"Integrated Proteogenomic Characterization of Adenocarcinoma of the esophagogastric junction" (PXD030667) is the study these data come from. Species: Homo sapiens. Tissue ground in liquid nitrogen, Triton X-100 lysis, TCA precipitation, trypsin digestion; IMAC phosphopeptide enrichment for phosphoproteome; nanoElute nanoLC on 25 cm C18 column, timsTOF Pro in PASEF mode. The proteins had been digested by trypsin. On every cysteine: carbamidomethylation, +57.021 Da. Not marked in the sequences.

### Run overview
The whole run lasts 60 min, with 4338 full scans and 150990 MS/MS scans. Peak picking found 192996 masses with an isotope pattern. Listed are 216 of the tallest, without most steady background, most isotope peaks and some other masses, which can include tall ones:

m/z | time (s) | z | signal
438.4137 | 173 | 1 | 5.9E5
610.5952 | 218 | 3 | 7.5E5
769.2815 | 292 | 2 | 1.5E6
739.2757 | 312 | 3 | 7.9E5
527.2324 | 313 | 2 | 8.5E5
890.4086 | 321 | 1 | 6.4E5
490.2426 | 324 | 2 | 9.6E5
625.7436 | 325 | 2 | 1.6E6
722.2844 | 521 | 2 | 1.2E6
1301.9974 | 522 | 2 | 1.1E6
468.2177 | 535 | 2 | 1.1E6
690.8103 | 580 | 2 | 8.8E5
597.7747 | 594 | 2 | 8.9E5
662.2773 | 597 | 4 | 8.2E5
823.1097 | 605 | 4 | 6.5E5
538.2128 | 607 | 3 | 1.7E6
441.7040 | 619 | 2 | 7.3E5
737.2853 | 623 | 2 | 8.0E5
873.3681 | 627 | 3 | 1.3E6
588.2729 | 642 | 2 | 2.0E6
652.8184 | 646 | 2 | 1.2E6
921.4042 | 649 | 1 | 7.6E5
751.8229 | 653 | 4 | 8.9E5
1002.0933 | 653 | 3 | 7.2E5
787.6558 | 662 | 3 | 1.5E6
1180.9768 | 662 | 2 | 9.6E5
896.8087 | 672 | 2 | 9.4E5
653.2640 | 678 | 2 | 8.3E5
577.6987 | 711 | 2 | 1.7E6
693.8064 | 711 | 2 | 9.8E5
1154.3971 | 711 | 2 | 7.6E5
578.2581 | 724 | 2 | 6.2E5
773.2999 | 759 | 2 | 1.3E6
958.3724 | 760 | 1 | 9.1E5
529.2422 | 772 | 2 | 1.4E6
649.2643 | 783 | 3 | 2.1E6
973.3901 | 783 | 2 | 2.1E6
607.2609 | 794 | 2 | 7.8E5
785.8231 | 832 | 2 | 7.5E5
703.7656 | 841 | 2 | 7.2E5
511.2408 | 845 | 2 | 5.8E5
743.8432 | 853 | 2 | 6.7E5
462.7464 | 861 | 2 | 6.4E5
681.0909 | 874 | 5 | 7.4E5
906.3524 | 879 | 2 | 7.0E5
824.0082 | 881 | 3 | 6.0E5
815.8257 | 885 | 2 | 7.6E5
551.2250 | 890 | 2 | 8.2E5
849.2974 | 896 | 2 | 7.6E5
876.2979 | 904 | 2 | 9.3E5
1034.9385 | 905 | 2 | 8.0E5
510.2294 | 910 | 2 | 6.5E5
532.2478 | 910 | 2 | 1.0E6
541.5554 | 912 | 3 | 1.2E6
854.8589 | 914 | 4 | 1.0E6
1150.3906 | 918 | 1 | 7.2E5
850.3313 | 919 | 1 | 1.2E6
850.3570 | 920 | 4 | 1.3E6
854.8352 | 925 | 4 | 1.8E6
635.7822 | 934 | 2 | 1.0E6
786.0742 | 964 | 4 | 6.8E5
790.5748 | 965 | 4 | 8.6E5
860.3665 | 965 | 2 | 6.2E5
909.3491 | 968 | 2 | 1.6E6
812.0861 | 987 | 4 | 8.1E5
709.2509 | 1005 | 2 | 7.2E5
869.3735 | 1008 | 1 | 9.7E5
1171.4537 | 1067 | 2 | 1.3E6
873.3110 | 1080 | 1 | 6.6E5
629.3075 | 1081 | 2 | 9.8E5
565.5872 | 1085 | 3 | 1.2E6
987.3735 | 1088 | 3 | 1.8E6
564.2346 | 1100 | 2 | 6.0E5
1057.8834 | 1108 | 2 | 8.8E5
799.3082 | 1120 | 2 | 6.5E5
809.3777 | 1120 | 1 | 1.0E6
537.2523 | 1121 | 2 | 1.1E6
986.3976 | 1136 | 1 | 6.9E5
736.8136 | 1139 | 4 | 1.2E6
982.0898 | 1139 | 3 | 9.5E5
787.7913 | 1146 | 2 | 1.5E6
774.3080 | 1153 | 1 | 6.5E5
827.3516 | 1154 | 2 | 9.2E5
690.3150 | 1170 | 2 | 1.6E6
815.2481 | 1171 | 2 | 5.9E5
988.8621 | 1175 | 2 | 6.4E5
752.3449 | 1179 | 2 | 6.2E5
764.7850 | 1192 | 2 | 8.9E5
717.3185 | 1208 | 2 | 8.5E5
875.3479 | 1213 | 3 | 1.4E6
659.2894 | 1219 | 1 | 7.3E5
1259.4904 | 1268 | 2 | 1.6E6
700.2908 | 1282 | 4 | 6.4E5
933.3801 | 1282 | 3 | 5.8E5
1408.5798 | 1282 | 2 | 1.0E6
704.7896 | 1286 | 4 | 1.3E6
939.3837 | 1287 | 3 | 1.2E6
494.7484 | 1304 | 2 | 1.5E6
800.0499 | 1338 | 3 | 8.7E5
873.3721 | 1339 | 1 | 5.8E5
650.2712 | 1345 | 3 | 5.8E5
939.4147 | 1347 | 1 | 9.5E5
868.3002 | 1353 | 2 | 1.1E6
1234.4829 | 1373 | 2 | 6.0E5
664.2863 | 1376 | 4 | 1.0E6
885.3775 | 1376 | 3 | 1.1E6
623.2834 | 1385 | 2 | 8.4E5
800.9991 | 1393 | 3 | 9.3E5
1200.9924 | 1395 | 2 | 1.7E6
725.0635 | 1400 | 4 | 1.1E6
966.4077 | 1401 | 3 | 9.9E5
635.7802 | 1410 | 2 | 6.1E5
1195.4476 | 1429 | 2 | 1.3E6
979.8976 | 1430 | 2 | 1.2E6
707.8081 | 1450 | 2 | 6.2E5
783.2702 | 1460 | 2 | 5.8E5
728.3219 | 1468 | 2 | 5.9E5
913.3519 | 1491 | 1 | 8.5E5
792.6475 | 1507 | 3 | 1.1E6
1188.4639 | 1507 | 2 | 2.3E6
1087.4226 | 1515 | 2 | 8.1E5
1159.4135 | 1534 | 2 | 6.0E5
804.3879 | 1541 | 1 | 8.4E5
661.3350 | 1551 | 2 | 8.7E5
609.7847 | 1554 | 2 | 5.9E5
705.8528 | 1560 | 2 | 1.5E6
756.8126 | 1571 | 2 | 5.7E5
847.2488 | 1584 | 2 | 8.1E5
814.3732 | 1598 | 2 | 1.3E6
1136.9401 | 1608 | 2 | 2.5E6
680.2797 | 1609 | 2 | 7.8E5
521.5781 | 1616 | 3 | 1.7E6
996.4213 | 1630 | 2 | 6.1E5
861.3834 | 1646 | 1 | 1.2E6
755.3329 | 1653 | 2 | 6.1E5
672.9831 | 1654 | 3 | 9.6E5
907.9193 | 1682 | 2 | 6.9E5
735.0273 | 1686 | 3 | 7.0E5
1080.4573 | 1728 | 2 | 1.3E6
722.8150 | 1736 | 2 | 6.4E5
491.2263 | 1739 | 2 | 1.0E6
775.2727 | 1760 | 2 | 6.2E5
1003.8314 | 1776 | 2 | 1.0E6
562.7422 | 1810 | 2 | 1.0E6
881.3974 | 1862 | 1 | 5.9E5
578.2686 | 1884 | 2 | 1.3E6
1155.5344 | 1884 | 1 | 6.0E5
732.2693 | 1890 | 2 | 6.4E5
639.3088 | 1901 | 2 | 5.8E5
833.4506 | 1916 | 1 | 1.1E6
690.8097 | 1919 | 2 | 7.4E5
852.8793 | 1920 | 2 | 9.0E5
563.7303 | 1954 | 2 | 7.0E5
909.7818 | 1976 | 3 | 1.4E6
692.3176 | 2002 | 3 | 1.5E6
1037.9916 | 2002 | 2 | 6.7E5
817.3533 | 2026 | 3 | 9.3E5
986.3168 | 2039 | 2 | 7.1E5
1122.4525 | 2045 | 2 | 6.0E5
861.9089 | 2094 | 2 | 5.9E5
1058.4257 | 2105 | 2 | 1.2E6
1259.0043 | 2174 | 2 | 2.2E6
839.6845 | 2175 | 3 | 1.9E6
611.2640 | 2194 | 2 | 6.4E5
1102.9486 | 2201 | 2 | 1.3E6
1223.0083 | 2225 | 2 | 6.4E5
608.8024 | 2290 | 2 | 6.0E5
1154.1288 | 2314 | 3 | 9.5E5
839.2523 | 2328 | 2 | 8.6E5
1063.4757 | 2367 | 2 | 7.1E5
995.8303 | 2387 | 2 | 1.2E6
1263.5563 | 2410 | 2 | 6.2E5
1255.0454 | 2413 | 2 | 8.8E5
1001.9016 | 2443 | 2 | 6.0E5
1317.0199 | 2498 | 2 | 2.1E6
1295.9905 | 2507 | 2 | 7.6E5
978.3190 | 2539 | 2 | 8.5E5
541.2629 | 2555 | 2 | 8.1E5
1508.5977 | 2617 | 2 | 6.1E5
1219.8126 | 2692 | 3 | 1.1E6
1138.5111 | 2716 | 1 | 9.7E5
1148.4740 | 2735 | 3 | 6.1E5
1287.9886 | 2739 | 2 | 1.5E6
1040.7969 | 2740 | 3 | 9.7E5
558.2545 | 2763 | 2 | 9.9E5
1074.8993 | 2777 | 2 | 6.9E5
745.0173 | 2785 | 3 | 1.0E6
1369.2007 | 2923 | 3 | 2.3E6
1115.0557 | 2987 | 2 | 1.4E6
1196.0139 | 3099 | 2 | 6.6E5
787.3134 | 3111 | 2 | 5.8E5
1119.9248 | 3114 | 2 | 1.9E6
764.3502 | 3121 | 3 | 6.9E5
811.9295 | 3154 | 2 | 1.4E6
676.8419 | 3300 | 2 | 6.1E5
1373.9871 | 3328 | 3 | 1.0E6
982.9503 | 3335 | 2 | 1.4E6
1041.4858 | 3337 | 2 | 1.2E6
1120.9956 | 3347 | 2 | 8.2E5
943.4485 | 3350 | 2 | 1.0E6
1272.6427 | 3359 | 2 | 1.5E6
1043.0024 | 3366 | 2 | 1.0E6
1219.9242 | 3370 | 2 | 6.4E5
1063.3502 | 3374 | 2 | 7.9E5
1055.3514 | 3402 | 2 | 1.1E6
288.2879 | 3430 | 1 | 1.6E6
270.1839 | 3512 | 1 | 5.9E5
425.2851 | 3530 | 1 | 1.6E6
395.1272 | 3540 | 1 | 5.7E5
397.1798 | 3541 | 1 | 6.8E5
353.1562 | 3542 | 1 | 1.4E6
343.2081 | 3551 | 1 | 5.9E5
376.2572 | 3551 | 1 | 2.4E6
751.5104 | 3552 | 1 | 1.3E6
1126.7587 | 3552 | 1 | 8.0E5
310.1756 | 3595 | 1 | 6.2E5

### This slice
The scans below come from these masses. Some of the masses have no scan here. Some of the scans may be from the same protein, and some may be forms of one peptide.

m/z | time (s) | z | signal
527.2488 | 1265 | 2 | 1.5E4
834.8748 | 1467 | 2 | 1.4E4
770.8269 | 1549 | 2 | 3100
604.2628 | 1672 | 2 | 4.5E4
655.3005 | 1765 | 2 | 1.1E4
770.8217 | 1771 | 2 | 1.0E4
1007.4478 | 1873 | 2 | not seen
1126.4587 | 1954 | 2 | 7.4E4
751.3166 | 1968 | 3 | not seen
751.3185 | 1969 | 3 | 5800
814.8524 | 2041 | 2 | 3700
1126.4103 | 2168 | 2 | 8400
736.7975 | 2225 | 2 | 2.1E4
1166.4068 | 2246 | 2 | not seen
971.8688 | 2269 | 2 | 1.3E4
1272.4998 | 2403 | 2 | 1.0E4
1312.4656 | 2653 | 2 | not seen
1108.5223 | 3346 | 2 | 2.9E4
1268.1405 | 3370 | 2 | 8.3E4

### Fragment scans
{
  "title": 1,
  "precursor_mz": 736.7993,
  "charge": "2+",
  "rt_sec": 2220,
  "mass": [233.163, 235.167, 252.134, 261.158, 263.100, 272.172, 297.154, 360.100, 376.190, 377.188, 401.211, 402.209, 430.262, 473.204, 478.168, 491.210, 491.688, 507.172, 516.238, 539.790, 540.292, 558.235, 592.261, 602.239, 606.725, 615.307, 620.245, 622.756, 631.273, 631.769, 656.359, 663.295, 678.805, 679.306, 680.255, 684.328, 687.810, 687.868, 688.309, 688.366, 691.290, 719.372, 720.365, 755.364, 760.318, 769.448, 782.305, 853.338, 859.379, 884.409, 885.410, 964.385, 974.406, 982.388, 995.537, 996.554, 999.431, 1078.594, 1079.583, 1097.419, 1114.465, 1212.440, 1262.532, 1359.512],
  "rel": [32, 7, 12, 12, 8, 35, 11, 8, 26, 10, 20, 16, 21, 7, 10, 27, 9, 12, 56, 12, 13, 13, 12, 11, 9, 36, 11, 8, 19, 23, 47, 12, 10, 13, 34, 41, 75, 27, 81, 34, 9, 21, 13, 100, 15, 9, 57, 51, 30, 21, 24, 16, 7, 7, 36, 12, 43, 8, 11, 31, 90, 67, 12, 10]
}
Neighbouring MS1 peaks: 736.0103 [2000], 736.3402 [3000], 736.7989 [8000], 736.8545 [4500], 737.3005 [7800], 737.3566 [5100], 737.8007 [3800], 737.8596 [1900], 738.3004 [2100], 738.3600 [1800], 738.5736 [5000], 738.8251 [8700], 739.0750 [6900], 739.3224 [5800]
Peptide: LFDDEAS(ph)VDEPR, probability 0.99
Protein: InaD-like protein (PATJ, Q8NI35)
Identified fragments: y2 at 272.172, y3 at 401.211, y4 at 516.238, y5 at 615.307, y6 at 782.305, y7 at 853.338, y8 at 982.388, y8(2+) at 491.688, y9 at 1097.419, y10 at 1212.440, y10(2+) at 606.725, y11 at 1359.512, y11(2+) at 680.255, b2 at 261.158, b3 at 376.190, b4 at 491.210, b5 at 620.245, b6 at 691.290, y6-H3PO4 at 684.328, y7-H3PO4 at 755.364, y8-H3PO4 at 884.409, y8-H2O at 964.385, y9-H3PO4 at 999.431, y10-H3PO4 at 1114.465, y11-H3PO4(2+) at 631.273, b4-H2O at 473.204, b5-H2O at 602.239, b7-H3PO4 at 760.318, b8-H3PO4 at 859.379, b9-H3PO4 at 974.406, a2 at 233.163, a5 at 592.261, a6 at 663.295, prec-H3PO4(2+) at 687.810, FD internal at 263.100, DDE internal at 360.100, FDDE internal at 507.172, y11-H3PO4(2+) M+1 at 631.769, prec-H3PO4(2+) M+1 at 688.309, y8-H3PO4 M+1 at 885.410

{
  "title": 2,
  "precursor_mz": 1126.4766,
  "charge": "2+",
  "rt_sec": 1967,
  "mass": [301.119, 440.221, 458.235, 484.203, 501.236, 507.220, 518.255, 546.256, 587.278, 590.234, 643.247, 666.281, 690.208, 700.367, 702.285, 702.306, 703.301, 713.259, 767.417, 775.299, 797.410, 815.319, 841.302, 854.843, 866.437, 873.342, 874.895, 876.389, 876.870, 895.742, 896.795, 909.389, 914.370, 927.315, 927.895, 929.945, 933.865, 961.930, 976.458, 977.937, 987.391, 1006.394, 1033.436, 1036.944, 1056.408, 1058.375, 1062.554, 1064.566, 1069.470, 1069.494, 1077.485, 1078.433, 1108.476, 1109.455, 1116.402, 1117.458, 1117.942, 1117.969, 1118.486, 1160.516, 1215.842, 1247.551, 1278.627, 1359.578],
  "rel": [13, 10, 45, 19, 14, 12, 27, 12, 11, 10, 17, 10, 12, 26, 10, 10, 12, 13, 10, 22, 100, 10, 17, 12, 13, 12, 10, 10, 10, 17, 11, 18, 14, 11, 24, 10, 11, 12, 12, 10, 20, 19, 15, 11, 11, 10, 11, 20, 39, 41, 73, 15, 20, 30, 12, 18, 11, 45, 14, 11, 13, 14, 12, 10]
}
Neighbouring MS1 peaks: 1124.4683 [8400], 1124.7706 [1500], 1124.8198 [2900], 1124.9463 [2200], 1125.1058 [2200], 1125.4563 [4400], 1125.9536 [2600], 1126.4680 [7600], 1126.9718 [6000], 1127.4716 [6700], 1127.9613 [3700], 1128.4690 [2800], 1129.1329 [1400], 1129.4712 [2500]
Peptide: EGLSNCNTESPVS(ph)PLESHSK, probability 0.99
Protein: Activating transcription factor 7-interacting protein 2 (ATF7IP2, Q5U623)
Identified fragments: y4 at 458.235, y5 at 587.278, y6 at 700.367, y7 at 797.410, y10 at 1160.516, y11 at 1247.551, y18(2+) at 1033.436, b5 at 501.236, b7 at 775.299, y4-H2O at 440.221, y8-H3PO4 at 866.437, y10-H3PO4 at 1062.554, y12-H3PO4 at 1278.627, y12-NH3 at 1359.578, y17-H3PO4(2+) at 927.895, b5-NH3 at 484.203, b6-H2O at 643.247, b9-H2O at 987.391, prec-H3PO4(2+) at 1077.485, prec-H2O(2+) at 1117.458, prec-NH3(2+) at 1117.969, PVS(ph)PLE internal at 703.301

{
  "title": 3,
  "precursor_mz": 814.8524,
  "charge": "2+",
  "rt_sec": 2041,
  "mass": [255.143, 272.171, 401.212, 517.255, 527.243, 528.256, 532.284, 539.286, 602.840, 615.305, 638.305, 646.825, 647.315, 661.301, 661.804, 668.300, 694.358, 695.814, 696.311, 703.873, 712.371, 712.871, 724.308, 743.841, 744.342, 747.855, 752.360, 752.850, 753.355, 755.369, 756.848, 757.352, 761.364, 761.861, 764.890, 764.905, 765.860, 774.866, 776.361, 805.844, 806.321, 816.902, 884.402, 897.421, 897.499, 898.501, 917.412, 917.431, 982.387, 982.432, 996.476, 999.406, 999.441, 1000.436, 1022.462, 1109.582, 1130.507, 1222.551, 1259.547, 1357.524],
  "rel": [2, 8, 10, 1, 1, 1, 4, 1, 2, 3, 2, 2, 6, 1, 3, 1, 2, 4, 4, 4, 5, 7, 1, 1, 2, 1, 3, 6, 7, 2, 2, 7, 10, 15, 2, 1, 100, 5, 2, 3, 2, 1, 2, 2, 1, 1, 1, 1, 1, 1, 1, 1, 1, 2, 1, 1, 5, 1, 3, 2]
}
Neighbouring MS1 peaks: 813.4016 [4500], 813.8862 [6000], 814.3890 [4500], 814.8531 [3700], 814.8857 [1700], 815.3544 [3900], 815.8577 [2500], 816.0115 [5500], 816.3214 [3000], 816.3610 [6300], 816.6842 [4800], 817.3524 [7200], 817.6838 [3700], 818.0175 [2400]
Against scan 1, the neutral mass is about 156.11 Da heavier. The peaks in common include scan 1's y2, y3, y5 and y8. Moved by the same mass: that scan's b3 to 532.284 (b4 here), b4 to 647.315 (b5 here), b5 to 776.361 (b6 here).
Peptide: RLFDDEAS(ph)VDEPR, probability 0.99
Protein: InaD-like protein (PATJ, Q8NI35)
Identified fragments: y2 at 272.171, y3 at 401.212, y5 at 615.305, y8 at 982.387, b4 at 532.284, b5 at 647.315, b6 at 776.361, b11 at 1357.524, y2-NH3 at 255.143, y7-H3PO4 at 755.369, y8-H3PO4 at 884.402, y9-H3PO4 at 999.441, b10-H3PO4 at 1130.507, b11-H3PO4 at 1259.547, prec-H3PO4(2+) at 765.860, prec-H2O(2+) at 805.844

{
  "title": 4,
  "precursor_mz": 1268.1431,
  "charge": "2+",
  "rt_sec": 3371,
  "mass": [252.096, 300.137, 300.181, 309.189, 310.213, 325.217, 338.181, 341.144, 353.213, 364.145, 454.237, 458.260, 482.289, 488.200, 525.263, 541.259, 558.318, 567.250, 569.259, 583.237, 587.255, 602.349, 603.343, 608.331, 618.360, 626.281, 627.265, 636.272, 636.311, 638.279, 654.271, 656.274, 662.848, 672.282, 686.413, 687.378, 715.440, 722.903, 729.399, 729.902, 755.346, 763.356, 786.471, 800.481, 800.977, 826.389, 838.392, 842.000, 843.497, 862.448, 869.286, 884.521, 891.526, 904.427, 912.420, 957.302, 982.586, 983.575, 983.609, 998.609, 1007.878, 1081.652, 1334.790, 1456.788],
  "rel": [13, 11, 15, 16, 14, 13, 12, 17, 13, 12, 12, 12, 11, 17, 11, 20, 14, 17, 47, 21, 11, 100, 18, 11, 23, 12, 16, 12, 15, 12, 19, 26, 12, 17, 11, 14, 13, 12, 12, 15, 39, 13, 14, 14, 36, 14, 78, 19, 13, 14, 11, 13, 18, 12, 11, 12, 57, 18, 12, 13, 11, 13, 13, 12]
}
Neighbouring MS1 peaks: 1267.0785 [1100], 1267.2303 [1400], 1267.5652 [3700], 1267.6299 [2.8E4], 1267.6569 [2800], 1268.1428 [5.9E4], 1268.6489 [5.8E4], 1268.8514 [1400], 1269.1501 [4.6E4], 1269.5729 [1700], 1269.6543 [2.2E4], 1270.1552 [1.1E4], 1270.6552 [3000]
Peptide: DPAGDISVT(ph)PPAPAALPVALPTVASK, probability 0.90
Protein: InaD-like protein (PATJ, Q8NI35)
Identified fragments: y6 at 602.349, y7 at 715.440, y8 at 786.471, y10 at 982.586, y14 at 1334.790, y17(2+) at 800.481, b4 at 341.144, b6 at 569.259, b8 at 755.346, y18-H3PO4(2+) at 842.000, y19-H3PO4(2+) at 891.526, b7-H2O at 638.279, b9-H3PO4 at 838.392, a6 at 541.259, LPV internal at 310.213

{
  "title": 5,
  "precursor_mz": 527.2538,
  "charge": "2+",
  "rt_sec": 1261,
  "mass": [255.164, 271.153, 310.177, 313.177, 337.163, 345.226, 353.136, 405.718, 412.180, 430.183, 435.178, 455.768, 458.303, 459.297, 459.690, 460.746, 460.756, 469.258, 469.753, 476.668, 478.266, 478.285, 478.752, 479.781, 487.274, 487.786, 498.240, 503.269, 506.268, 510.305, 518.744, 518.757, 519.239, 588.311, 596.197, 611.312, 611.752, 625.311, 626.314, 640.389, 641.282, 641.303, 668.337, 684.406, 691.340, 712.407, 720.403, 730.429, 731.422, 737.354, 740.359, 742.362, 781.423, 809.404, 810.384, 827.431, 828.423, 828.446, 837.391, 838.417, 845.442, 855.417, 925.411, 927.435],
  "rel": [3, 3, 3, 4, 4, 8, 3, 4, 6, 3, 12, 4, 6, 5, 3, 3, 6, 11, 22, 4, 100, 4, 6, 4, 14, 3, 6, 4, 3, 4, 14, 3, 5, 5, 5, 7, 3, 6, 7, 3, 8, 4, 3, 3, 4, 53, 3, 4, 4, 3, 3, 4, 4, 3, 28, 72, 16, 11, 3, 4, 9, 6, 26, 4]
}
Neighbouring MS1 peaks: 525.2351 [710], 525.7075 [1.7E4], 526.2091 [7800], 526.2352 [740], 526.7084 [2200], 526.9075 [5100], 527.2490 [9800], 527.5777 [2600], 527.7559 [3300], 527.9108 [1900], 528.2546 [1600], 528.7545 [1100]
Peptide: KDGQS(ph)LGIR, probability 0.98
Protein: InaD-like protein (PATJ, Q8NI35)
Identified fragments: y3 at 345.226, y4 at 458.303, y5 at 625.311, y7 at 810.384, y8 at 925.411, b5 at 596.197, y7-H3PO4 at 712.407, y8-H3PO4 at 827.431, b4-NH3 at 412.180, b5-H3PO4 at 498.240, b6-H3PO4 at 611.312, b7-H3PO4 at 668.337, b8-H3PO4 at 781.423, prec-H3PO4(2+) at 478.266, prec-NH3(2+) at 518.744

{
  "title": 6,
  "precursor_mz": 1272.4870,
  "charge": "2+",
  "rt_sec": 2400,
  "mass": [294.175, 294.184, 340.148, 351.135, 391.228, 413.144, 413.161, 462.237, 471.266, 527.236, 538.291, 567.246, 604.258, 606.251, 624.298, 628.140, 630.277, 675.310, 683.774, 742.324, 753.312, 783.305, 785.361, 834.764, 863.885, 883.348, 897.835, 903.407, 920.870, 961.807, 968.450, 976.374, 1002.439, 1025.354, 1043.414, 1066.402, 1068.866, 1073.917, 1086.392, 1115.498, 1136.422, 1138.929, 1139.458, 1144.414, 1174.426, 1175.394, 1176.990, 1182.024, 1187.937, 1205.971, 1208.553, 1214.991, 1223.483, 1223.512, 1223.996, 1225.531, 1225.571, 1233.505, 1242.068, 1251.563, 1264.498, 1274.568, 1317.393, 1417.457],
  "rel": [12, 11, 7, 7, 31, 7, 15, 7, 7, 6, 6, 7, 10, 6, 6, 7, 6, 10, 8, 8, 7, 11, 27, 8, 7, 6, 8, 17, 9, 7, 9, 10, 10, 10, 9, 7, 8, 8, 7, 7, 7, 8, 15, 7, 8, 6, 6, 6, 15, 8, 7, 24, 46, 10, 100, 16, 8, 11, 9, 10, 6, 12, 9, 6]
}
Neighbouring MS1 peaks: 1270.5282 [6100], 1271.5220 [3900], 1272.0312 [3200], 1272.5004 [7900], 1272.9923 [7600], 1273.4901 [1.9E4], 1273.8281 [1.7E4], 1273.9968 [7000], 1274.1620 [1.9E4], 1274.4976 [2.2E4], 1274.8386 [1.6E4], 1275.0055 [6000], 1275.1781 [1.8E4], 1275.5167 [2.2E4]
Peptide: AVSGYQS(ph)HDDSSDNSECSFPFK, probability 0.45; or AVS(ph)GYQSHDDSSDNSECSFPFK, probability 0.15; or AVSGYQSHDDSS(ph)DNSECSFPFK, probability 0.10; or AVSGYQSHDDS(ph)SDNSECSFPFK, probability 0.10
These differ only in where the modification sits.
Protein: Zinc finger MYM-type protein 2 (ZMYM2, Q9UBW7), if the peptide is right
Identified fragments, assuming the first: y2 at 294.184, y3 at 391.228, y4 at 538.291, y6 at 785.361, y9 at 1115.498, b9 at 1025.354, y16-H3PO4(2+) at 920.870, y18-H3PO4(2+) at 1066.402, b7-H3PO4 at 675.310, b19-NH3(2+) at 1068.866, prec-H3PO4(2+) at 1223.512

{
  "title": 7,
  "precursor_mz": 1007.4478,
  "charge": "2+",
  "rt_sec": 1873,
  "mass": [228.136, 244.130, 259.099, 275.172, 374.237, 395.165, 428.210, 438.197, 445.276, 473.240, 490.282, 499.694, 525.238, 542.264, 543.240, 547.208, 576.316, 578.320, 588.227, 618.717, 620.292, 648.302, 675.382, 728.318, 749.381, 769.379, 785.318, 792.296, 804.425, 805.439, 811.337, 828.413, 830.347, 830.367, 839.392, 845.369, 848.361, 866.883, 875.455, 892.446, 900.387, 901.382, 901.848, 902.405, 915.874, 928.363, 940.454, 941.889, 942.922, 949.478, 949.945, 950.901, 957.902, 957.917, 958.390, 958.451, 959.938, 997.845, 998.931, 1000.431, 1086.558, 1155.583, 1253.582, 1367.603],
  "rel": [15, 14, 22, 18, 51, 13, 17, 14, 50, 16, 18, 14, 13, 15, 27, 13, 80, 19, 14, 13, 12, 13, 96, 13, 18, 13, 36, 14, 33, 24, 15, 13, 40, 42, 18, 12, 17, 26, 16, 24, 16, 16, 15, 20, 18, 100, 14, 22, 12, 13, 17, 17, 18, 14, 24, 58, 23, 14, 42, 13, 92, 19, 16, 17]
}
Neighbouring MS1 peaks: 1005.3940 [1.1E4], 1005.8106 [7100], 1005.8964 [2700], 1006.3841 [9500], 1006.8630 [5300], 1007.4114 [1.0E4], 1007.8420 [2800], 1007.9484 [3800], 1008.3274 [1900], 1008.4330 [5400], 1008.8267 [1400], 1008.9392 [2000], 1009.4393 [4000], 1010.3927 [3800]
Peptide: ITSGNSSNS(ph)PNAEVMAVQK, probability 0.98
Protein: Activating transcription factor 7-interacting protein 2 (ATF7IP2, Q5U623)
Identified fragments: y2 at 275.172, y3 at 374.237, y4 at 445.276, y5 at 576.316, y6 at 675.382, y7 at 804.425, y8 at 875.455, y10 at 1086.558, y11 at 1253.582, y12 at 1367.603, y17(2+) at 900.387, y18(2+) at 950.901, b5 at 473.240, y11-H3PO4 at 1155.583, y16-NH3(2+) at 848.361, y18-H2O(2+) at 941.889, b6-H2O at 542.264, b6-NH3 at 543.240, b9-H3PO4 at 830.367, prec-H3PO4(2+) at 958.451, prec-NH3(2+) at 998.931

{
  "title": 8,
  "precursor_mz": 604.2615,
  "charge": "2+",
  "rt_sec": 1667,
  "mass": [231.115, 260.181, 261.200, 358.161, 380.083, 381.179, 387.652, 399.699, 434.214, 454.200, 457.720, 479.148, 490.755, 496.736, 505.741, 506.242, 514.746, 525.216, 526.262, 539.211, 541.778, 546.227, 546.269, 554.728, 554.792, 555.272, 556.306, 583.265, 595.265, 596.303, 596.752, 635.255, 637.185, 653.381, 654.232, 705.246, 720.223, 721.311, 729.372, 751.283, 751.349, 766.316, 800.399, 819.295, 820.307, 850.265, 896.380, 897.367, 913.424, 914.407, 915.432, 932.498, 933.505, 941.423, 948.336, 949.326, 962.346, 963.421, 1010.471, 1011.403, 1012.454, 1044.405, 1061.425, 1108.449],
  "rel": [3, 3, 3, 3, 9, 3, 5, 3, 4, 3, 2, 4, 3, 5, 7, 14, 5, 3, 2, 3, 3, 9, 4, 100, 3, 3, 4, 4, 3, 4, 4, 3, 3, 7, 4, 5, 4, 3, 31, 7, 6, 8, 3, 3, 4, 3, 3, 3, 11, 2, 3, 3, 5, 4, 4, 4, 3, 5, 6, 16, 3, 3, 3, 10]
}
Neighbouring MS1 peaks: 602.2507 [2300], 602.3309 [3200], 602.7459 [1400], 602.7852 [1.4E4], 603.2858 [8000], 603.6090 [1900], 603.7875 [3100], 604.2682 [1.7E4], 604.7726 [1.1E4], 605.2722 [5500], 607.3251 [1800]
Peptide: VPDS(ph)PENELK, probability 0.99
Protein: InaD-like protein (PATJ, Q8NI35)
Identified fragments: y6 at 729.372, y7 at 896.380, y8 at 1011.403, y9 at 1108.449, y9(2+) at 554.728, b4 at 479.148, b6 at 705.246, b7 at 819.295, b8 at 948.336, b9 at 1061.425, y7-H3PO4(2+) at 399.699, y8-H3PO4 at 913.424, y9-H3PO4 at 1010.471, y9-H3PO4(2+) at 505.741, y9-NH3(2+) at 546.227, b4-H3PO4 at 381.179, b7-H3PO4 at 721.311, b9-NH3 at 1044.405, prec-H3PO4(2+) at 555.272, prec-H2O(2+) at 595.265, PDS(ph) internal at 380.083, PDS(ph)PEN internal at 720.223

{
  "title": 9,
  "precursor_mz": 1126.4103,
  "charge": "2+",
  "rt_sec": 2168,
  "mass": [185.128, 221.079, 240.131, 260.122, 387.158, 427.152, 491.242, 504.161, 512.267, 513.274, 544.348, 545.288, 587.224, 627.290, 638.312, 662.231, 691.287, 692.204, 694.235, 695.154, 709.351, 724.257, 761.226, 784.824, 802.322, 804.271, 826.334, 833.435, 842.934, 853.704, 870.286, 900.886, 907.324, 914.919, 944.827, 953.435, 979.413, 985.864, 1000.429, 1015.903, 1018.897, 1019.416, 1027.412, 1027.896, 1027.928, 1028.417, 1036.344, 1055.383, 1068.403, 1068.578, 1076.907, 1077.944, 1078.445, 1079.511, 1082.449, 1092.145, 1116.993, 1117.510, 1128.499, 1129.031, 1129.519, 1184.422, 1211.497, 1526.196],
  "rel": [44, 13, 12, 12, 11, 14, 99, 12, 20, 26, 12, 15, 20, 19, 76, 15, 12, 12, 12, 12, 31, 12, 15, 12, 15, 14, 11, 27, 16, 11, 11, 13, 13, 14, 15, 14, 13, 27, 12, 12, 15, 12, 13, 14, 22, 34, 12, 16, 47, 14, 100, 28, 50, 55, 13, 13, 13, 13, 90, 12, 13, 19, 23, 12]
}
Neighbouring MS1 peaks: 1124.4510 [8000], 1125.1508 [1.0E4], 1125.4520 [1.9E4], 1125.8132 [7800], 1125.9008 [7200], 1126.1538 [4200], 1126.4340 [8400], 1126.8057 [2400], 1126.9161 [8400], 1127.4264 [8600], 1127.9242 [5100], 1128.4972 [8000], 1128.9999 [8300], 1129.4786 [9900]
Peptide: ALTDDS(ph)DENEEEDAFTDQK, probability 0.65; or ALT(ph)DDSDENEEEDAFTDQK, probability 0.20
These differ only in where the modification sits.
Protein: InaD-like protein (PATJ, Q8NI35)
Identified fragments, assuming the first: y4 at 491.242, y5 at 638.312, y6 at 709.351, y8 at 953.435, y9 at 1082.449, y10 at 1211.497, b2 at 185.128

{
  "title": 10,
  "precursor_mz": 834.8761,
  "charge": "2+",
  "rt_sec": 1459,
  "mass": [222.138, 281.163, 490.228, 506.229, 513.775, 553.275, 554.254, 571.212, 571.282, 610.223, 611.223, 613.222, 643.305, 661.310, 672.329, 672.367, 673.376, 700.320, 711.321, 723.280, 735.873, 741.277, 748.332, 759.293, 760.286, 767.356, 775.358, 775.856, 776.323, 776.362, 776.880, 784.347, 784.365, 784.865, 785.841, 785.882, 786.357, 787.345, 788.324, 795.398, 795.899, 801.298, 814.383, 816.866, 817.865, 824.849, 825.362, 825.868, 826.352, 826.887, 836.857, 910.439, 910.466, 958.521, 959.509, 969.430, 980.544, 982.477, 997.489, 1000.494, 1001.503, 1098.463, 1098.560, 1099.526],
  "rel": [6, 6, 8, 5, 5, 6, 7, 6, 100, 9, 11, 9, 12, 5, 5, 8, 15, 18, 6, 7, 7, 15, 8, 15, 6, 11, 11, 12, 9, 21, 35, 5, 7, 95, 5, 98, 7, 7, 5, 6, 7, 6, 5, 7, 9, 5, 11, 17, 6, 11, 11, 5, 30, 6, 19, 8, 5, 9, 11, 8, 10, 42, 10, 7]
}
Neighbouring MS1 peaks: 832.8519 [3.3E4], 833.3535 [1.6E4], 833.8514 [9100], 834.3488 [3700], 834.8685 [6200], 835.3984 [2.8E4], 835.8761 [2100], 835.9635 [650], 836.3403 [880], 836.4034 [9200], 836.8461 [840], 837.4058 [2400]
Peptide: KTSSS(ph)TSPLEPPSDR, probability 0.30; or KTS(ph)SSTSPLEPPSDR, probability 0.25; or KT(ph)SSSTSPLEPPSDR, probability 0.20; or KTSS(ph)STSPLEPPSDR, probability 0.15
These differ only in where the modification sits.
Protein: InaD-like protein (PATJ, Q8NI35)
Identified fragments, assuming the first: y5 at 571.282, y6 at 700.320, y8 at 910.466, y9 at 997.489, y10 at 1098.560, b5 at 571.212, b7 at 759.293, b9 at 969.430, b10 at 1098.463, y5-H2O at 553.275, y5-NH3 at 554.254, y7-H2O at 795.398, b7-H3PO4 at 661.310, b7-H2O at 741.277, b10-H3PO4 at 1000.494, prec-H3PO4(2+) at 785.882, prec-H2O(2+) at 825.868, prec-NH3(2+) at 826.352, b10-H3PO4 M+1 at 1001.503

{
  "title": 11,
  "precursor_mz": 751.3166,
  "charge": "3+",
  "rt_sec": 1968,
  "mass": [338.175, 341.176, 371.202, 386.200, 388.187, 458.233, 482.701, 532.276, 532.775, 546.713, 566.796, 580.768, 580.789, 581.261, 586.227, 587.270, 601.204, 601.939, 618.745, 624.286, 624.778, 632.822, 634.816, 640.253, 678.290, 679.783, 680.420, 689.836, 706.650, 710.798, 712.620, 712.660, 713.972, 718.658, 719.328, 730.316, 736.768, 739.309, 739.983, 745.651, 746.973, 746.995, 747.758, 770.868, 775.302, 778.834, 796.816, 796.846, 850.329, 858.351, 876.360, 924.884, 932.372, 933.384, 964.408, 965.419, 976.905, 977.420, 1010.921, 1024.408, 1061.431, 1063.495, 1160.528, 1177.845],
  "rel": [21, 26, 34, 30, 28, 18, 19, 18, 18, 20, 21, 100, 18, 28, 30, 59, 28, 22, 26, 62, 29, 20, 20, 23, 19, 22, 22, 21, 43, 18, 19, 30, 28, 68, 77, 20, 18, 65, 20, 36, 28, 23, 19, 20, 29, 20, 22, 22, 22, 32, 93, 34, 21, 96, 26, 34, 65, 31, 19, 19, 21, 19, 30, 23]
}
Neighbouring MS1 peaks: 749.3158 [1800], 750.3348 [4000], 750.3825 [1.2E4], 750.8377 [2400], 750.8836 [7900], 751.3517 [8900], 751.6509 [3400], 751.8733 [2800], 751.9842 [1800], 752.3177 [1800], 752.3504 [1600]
The same neutral mass as scan 2, at another charge and at about the same time. Recurring here: scan 2's b7, y4, y5 and y10.
Peptide: EGLSNCNTESPVS(ph)PLESHSK, probability 0.99
Protein: Activating transcription factor 7-interacting protein 2 (ATF7IP2, Q5U623)
Identified fragments: y3 at 371.202, y4 at 458.233, y5 at 587.270, y8 at 964.408, y8(2+) at 482.701, y10 at 1160.528, y10(2+) at 580.768, y11(2+) at 624.286, y16(2+) at 933.384, y17(2+) at 976.905, b7 at 775.302, b8 at 876.360, y13-H2O(2+) at 730.316, y16-NH3(2+) at 924.884, b8-H2O at 858.351, prec-H3PO4(3+) at 718.658, prec-NH3(3+) at 745.651

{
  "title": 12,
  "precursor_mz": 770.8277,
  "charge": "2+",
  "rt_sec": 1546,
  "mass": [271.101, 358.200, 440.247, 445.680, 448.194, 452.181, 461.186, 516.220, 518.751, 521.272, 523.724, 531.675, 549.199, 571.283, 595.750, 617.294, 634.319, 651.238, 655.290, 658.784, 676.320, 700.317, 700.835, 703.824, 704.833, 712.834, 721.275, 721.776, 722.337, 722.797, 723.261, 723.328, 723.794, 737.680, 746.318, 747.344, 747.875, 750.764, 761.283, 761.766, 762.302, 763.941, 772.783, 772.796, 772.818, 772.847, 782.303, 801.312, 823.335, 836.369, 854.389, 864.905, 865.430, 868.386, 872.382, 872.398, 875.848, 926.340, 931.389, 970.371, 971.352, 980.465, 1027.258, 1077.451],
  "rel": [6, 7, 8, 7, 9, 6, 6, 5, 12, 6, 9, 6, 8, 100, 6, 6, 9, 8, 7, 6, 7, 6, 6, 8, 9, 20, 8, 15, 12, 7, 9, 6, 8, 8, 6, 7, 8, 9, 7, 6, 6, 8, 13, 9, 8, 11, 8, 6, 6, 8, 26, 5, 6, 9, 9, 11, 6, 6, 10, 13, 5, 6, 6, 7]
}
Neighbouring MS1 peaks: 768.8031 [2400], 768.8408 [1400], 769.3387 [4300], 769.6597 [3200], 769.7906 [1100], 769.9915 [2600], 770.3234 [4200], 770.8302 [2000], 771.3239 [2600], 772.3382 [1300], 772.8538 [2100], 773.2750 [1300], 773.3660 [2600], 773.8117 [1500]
Peptide: TSSSTS(ph)PLEPPSDR, probability 0.50
Protein: InaD-like protein (PATJ, Q8NI35), if the peptide is right
Identified fragments: y5 at 571.283, y6 at 700.317, y9 at 1077.451, b9 at 970.371, b8-H2O at 823.335, b9-H3PO4 at 872.398, prec-NH3(2+) at 762.302

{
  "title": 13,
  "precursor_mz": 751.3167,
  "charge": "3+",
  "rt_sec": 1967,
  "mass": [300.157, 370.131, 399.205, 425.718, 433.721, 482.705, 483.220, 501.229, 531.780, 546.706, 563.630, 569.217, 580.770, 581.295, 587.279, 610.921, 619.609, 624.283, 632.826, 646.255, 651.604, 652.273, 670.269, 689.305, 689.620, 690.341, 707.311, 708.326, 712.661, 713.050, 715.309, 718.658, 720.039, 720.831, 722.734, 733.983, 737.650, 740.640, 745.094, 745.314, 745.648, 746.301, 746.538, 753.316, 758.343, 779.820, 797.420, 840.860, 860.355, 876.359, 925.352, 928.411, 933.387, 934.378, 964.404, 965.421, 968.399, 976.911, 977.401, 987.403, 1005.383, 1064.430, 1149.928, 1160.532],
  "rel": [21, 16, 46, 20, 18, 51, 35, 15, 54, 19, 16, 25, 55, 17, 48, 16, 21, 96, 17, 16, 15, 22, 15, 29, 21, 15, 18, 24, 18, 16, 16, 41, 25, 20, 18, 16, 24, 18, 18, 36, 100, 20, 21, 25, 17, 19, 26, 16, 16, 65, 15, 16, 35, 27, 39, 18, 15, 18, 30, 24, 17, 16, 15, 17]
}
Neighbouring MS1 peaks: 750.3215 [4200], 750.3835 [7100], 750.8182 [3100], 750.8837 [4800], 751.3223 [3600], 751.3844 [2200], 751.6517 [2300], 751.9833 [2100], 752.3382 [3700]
The same precursor as scan 11 and at about the same time. Recurring here: scan 11's y5, y8, y8(2+), y10, y10(2+), y11(2+), y16(2+) and y17(2+).
Peptide: EGLSNCNTESPVS(ph)PLESHSK, probability 0.98
Protein: Activating transcription factor 7-interacting protein 2 (ATF7IP2, Q5U623)
Identified fragments: y5 at 587.279, y7 at 797.420, y7(2+) at 399.205, y8 at 964.404, y8(2+) at 482.705, y10 at 1160.532, y10(2+) at 580.770, y11(2+) at 624.283, y16(2+) at 933.387, y17(2+) at 976.911, y17(3+) at 651.604, b3 at 300.157, b5 at 501.229, b8 at 876.359, b9 at 1005.383, y8-H3PO4(2+) at 433.721, y10-H3PO4(2+) at 531.780, y13-H3PO4(2+) at 690.341, y17-NH3(2+) at 968.399, b5-H2O at 483.220, b9-H2O at 987.403, a9 at 977.401, prec-H3PO4(3+) at 718.658, prec-H2O(3+) at 745.314, prec-NH3(3+) at 745.648

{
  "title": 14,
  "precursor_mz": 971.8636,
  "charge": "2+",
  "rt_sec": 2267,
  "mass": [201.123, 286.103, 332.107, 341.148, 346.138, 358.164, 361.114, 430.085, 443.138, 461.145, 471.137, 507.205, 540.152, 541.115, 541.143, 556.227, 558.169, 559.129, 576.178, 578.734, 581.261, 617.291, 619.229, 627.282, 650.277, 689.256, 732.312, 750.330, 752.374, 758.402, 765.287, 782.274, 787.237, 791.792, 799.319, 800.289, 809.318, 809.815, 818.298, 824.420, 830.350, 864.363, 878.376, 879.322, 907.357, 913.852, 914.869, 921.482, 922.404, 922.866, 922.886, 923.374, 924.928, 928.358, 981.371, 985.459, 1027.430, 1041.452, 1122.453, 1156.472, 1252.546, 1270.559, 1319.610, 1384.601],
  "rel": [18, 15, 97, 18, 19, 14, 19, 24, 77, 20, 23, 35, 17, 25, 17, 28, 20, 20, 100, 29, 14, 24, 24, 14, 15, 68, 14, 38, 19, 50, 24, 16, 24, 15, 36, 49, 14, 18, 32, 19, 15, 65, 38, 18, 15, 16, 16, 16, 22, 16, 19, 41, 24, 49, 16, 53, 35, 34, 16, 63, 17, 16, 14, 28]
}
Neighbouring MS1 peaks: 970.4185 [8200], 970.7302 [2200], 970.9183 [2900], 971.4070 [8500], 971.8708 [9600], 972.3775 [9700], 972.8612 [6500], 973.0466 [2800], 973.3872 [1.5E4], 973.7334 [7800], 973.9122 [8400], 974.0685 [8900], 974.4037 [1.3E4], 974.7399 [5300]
Peptide: DIYDKDNYELDEDT(ph)D, probability 0.99
Protein: Zinc finger MYM-type protein 2 (ZMYM2, Q9UBW7)
Identified fragments: y3 at 430.085, y4 at 559.129, y6 at 787.237, b4 at 507.205, b6 at 750.330, b7 at 864.363, b8 at 1027.430, b9 at 1156.472, b9(2+) at 578.734, b11 at 1384.601, y3-H3PO4 at 332.107, y4-H3PO4 at 461.145, y4-H2O at 541.115, y5-H3PO4 at 576.178, y6-H3PO4 at 689.256, y7-H3PO4 at 818.298, y8-H3PO4 at 981.371, b5-H2O at 617.291, b6-H2O at 732.312, b10-NH3 at 1252.546, a2 at 201.123, prec-H3PO4(2+) at 922.866

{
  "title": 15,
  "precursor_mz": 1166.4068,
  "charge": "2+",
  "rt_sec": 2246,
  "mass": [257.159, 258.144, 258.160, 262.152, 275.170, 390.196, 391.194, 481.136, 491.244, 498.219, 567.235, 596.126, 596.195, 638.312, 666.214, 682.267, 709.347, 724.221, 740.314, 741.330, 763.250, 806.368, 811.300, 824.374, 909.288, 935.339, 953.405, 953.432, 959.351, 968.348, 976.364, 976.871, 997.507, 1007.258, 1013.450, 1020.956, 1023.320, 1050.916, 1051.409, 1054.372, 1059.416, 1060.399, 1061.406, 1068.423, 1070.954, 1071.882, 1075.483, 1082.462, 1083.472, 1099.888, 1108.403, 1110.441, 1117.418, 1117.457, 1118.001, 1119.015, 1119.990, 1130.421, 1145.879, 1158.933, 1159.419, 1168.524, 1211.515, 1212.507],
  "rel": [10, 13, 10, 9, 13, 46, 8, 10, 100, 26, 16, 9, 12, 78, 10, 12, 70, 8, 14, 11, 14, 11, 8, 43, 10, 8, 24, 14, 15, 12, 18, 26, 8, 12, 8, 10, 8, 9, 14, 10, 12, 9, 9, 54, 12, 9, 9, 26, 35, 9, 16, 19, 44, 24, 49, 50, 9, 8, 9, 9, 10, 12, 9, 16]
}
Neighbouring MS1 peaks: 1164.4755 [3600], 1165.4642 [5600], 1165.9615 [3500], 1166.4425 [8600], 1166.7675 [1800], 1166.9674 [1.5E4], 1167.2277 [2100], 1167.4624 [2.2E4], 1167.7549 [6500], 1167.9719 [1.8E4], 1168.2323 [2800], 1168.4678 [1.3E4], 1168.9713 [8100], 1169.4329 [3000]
Peptide: ALT(ph)DDS(ph)DENEEEDAFTDQK, probability 0.99
Protein: InaD-like protein (PATJ, Q8NI35)
Identified fragments: y2 at 275.170, y3 at 390.196, y4 at 491.244, y5 at 638.312, y6 at 709.347, y7 at 824.374, y9 at 1082.462, y10 at 1211.515, b5 at 596.195, b8 at 1007.258, y2-H2O at 257.159, y2-NH3 at 258.144, y7-H2O at 806.368, b5-H3PO4 at 498.219, b8-H3PO4 at 909.288, b9-H3PO4 at 1023.320, prec-H3PO4(2+) at 1117.418, y9 M+1 at 1083.472

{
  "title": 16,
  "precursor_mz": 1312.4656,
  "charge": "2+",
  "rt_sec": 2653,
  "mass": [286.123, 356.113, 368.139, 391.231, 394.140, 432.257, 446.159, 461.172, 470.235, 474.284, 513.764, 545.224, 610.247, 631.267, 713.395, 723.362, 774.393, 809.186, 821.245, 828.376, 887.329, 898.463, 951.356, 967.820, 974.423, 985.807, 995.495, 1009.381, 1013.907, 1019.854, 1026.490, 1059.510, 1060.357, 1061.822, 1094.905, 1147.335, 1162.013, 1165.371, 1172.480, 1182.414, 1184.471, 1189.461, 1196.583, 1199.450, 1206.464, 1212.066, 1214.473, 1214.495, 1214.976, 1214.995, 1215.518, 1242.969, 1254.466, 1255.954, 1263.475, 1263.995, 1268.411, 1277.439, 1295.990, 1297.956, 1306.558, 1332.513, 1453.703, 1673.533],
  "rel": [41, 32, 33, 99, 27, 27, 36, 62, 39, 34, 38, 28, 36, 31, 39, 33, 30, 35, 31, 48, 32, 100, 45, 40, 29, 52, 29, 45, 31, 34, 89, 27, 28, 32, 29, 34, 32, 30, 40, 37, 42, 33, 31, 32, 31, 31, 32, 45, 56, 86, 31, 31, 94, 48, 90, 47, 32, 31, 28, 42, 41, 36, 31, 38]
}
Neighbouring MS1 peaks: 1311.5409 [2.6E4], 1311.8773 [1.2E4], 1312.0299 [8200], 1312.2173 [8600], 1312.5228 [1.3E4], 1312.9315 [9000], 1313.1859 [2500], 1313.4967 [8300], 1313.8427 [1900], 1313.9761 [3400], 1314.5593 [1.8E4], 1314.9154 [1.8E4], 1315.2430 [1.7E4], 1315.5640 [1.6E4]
Peptide: no peptide assigned

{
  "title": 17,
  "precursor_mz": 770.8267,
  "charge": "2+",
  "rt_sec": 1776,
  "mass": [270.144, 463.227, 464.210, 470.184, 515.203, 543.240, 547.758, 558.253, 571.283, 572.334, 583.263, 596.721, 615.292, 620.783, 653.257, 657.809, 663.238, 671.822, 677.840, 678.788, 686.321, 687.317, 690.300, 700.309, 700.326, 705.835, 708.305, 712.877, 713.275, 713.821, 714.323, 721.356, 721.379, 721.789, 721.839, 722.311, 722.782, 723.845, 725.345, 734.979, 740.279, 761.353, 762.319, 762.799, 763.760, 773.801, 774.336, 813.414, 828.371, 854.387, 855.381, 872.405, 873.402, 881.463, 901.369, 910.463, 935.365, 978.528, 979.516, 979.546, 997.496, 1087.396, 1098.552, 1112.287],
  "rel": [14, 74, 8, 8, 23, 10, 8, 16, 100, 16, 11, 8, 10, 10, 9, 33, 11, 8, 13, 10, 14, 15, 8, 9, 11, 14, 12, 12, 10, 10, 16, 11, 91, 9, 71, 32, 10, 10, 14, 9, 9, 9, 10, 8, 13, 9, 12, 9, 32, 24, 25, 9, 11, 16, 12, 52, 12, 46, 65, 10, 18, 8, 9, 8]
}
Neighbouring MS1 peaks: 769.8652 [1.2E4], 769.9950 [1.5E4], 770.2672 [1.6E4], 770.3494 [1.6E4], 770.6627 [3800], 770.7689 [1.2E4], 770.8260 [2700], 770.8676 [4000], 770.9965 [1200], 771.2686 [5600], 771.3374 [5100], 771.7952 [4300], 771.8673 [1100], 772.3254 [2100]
Peptide: TSSS(ph)TSPLEPPSDR, probability 0.25; or TS(ph)SSTSPLEPPSDR, probability 0.25; or TSS(ph)STSPLEPPSDR, probability 0.20; or T(ph)SSSTSPLEPPSDR, probability 0.10
These differ only in where the modification sits.
Protein: InaD-like protein (PATJ, Q8NI35)
Identified fragments, assuming the first: y5 at 571.283, y6 at 700.326, y7 at 813.414, y8 at 910.463, y9 at 997.496, y10 at 1098.552, b9-H3PO4 at 872.405, prec-H3PO4(2+) at 721.839, prec-NH3(2+) at 762.319

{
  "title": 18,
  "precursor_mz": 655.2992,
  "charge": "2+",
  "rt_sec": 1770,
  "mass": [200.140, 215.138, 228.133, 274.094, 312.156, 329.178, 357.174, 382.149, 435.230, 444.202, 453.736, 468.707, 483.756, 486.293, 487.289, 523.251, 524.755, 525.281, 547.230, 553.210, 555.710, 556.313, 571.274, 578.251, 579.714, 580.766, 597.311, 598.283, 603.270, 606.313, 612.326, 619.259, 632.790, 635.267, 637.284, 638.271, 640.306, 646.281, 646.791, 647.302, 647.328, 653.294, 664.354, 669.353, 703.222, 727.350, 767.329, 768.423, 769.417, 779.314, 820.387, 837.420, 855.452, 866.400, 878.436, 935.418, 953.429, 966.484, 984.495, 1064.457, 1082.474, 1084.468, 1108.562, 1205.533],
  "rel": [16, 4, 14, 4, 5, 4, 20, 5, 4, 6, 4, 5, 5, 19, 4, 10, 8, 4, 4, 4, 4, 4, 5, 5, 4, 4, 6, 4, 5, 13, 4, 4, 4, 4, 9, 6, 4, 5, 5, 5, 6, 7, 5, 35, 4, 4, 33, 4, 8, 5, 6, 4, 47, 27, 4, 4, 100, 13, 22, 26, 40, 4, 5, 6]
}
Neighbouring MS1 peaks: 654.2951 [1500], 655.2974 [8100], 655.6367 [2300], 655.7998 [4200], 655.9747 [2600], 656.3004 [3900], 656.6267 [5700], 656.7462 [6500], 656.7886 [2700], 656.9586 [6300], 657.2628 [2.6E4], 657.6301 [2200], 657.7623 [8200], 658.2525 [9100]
Peptide: NLESVNS(ph)PIEK, probability 0.99
Protein: Activating transcription factor 7-interacting protein 2 (ATF7IP2, Q5U623)
Identified fragments: y4 at 486.293, y5 at 653.294, y6 at 767.329, y7 at 866.400, y8 at 953.429, y9 at 1082.474, y10(2+) at 598.283, b2 at 228.133, b3 at 357.174, b4 at 444.202, y5-H2O at 635.267, y6-H3PO4 at 669.353, y7-H3PO4 at 768.423, y8-H3PO4 at 855.452, y8-H2O at 935.418, y8-NH3(2+) at 468.707, y9-H3PO4 at 984.495, y9-H2O at 1064.457, a2 at 200.140, a3 at 329.178, prec-H3PO4(2+) at 606.313, prec-NH3(2+) at 646.791

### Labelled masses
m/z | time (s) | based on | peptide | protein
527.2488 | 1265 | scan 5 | KDGQS(ph)LGIR | PATJ
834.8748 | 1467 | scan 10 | KTSSS(ph)TSPLEPPSDR (site uncertain) | PATJ
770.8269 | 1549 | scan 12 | TSSSTS(ph)PLEPPSDR (only a guess) | PATJ, if the peptide is right
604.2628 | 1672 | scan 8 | VPDS(ph)PENELK | PATJ
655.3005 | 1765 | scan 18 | NLESVNS(ph)PIEK | ATF7IP2
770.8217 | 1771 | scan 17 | TSSS(ph)TSPLEPPSDR (site uncertain) | PATJ
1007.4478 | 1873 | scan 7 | ITSGNSSNS(ph)PNAEVMAVQK | ATF7IP2
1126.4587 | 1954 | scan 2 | EGLSNCNTESPVS(ph)PLESHSK | ATF7IP2
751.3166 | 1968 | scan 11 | EGLSNCNTESPVS(ph)PLESHSK | ATF7IP2
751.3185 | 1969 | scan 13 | EGLSNCNTESPVS(ph)PLESHSK | ATF7IP2
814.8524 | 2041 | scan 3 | RLFDDEAS(ph)VDEPR | PATJ
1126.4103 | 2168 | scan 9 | ALTDDS(ph)DENEEEDAFTDQK (site uncertain) | PATJ
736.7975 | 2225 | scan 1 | LFDDEAS(ph)VDEPR | PATJ
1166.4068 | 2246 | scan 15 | ALT(ph)DDS(ph)DENEEEDAFTDQK | PATJ
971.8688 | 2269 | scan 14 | DIYDKDNYELDEDT(ph)D | ZMYM2
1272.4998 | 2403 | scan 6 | AVSGYQS(ph)HDDSSDNSECSFPFK (only a guess) | ZMYM2, if the peptide is right
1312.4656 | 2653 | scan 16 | not assigned | -
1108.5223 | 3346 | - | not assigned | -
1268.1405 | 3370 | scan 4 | DPAGDISVT(ph)PPAPAALPVALPTVASK | PATJ

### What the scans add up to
- Scans 1, 3, 4, 5, 8, 9, 10, 15 and 17: 8 peptides of InaD-like protein (PATJ, Q8NI35). These scans cover residues 327-352, 371-379, 453-467, 519-528, 638-650 and 1207-1225 of its 1801 residues. Scan 12 may belong here too.
- Scans 2, 7, 11, 13 and 18: 3 peptides of Activating transcription factor 7-interacting protein 2 (ATF7IP2, Q5U623). These scans cover residues 410-420, 480-498 and 509-528 of its 682 residues.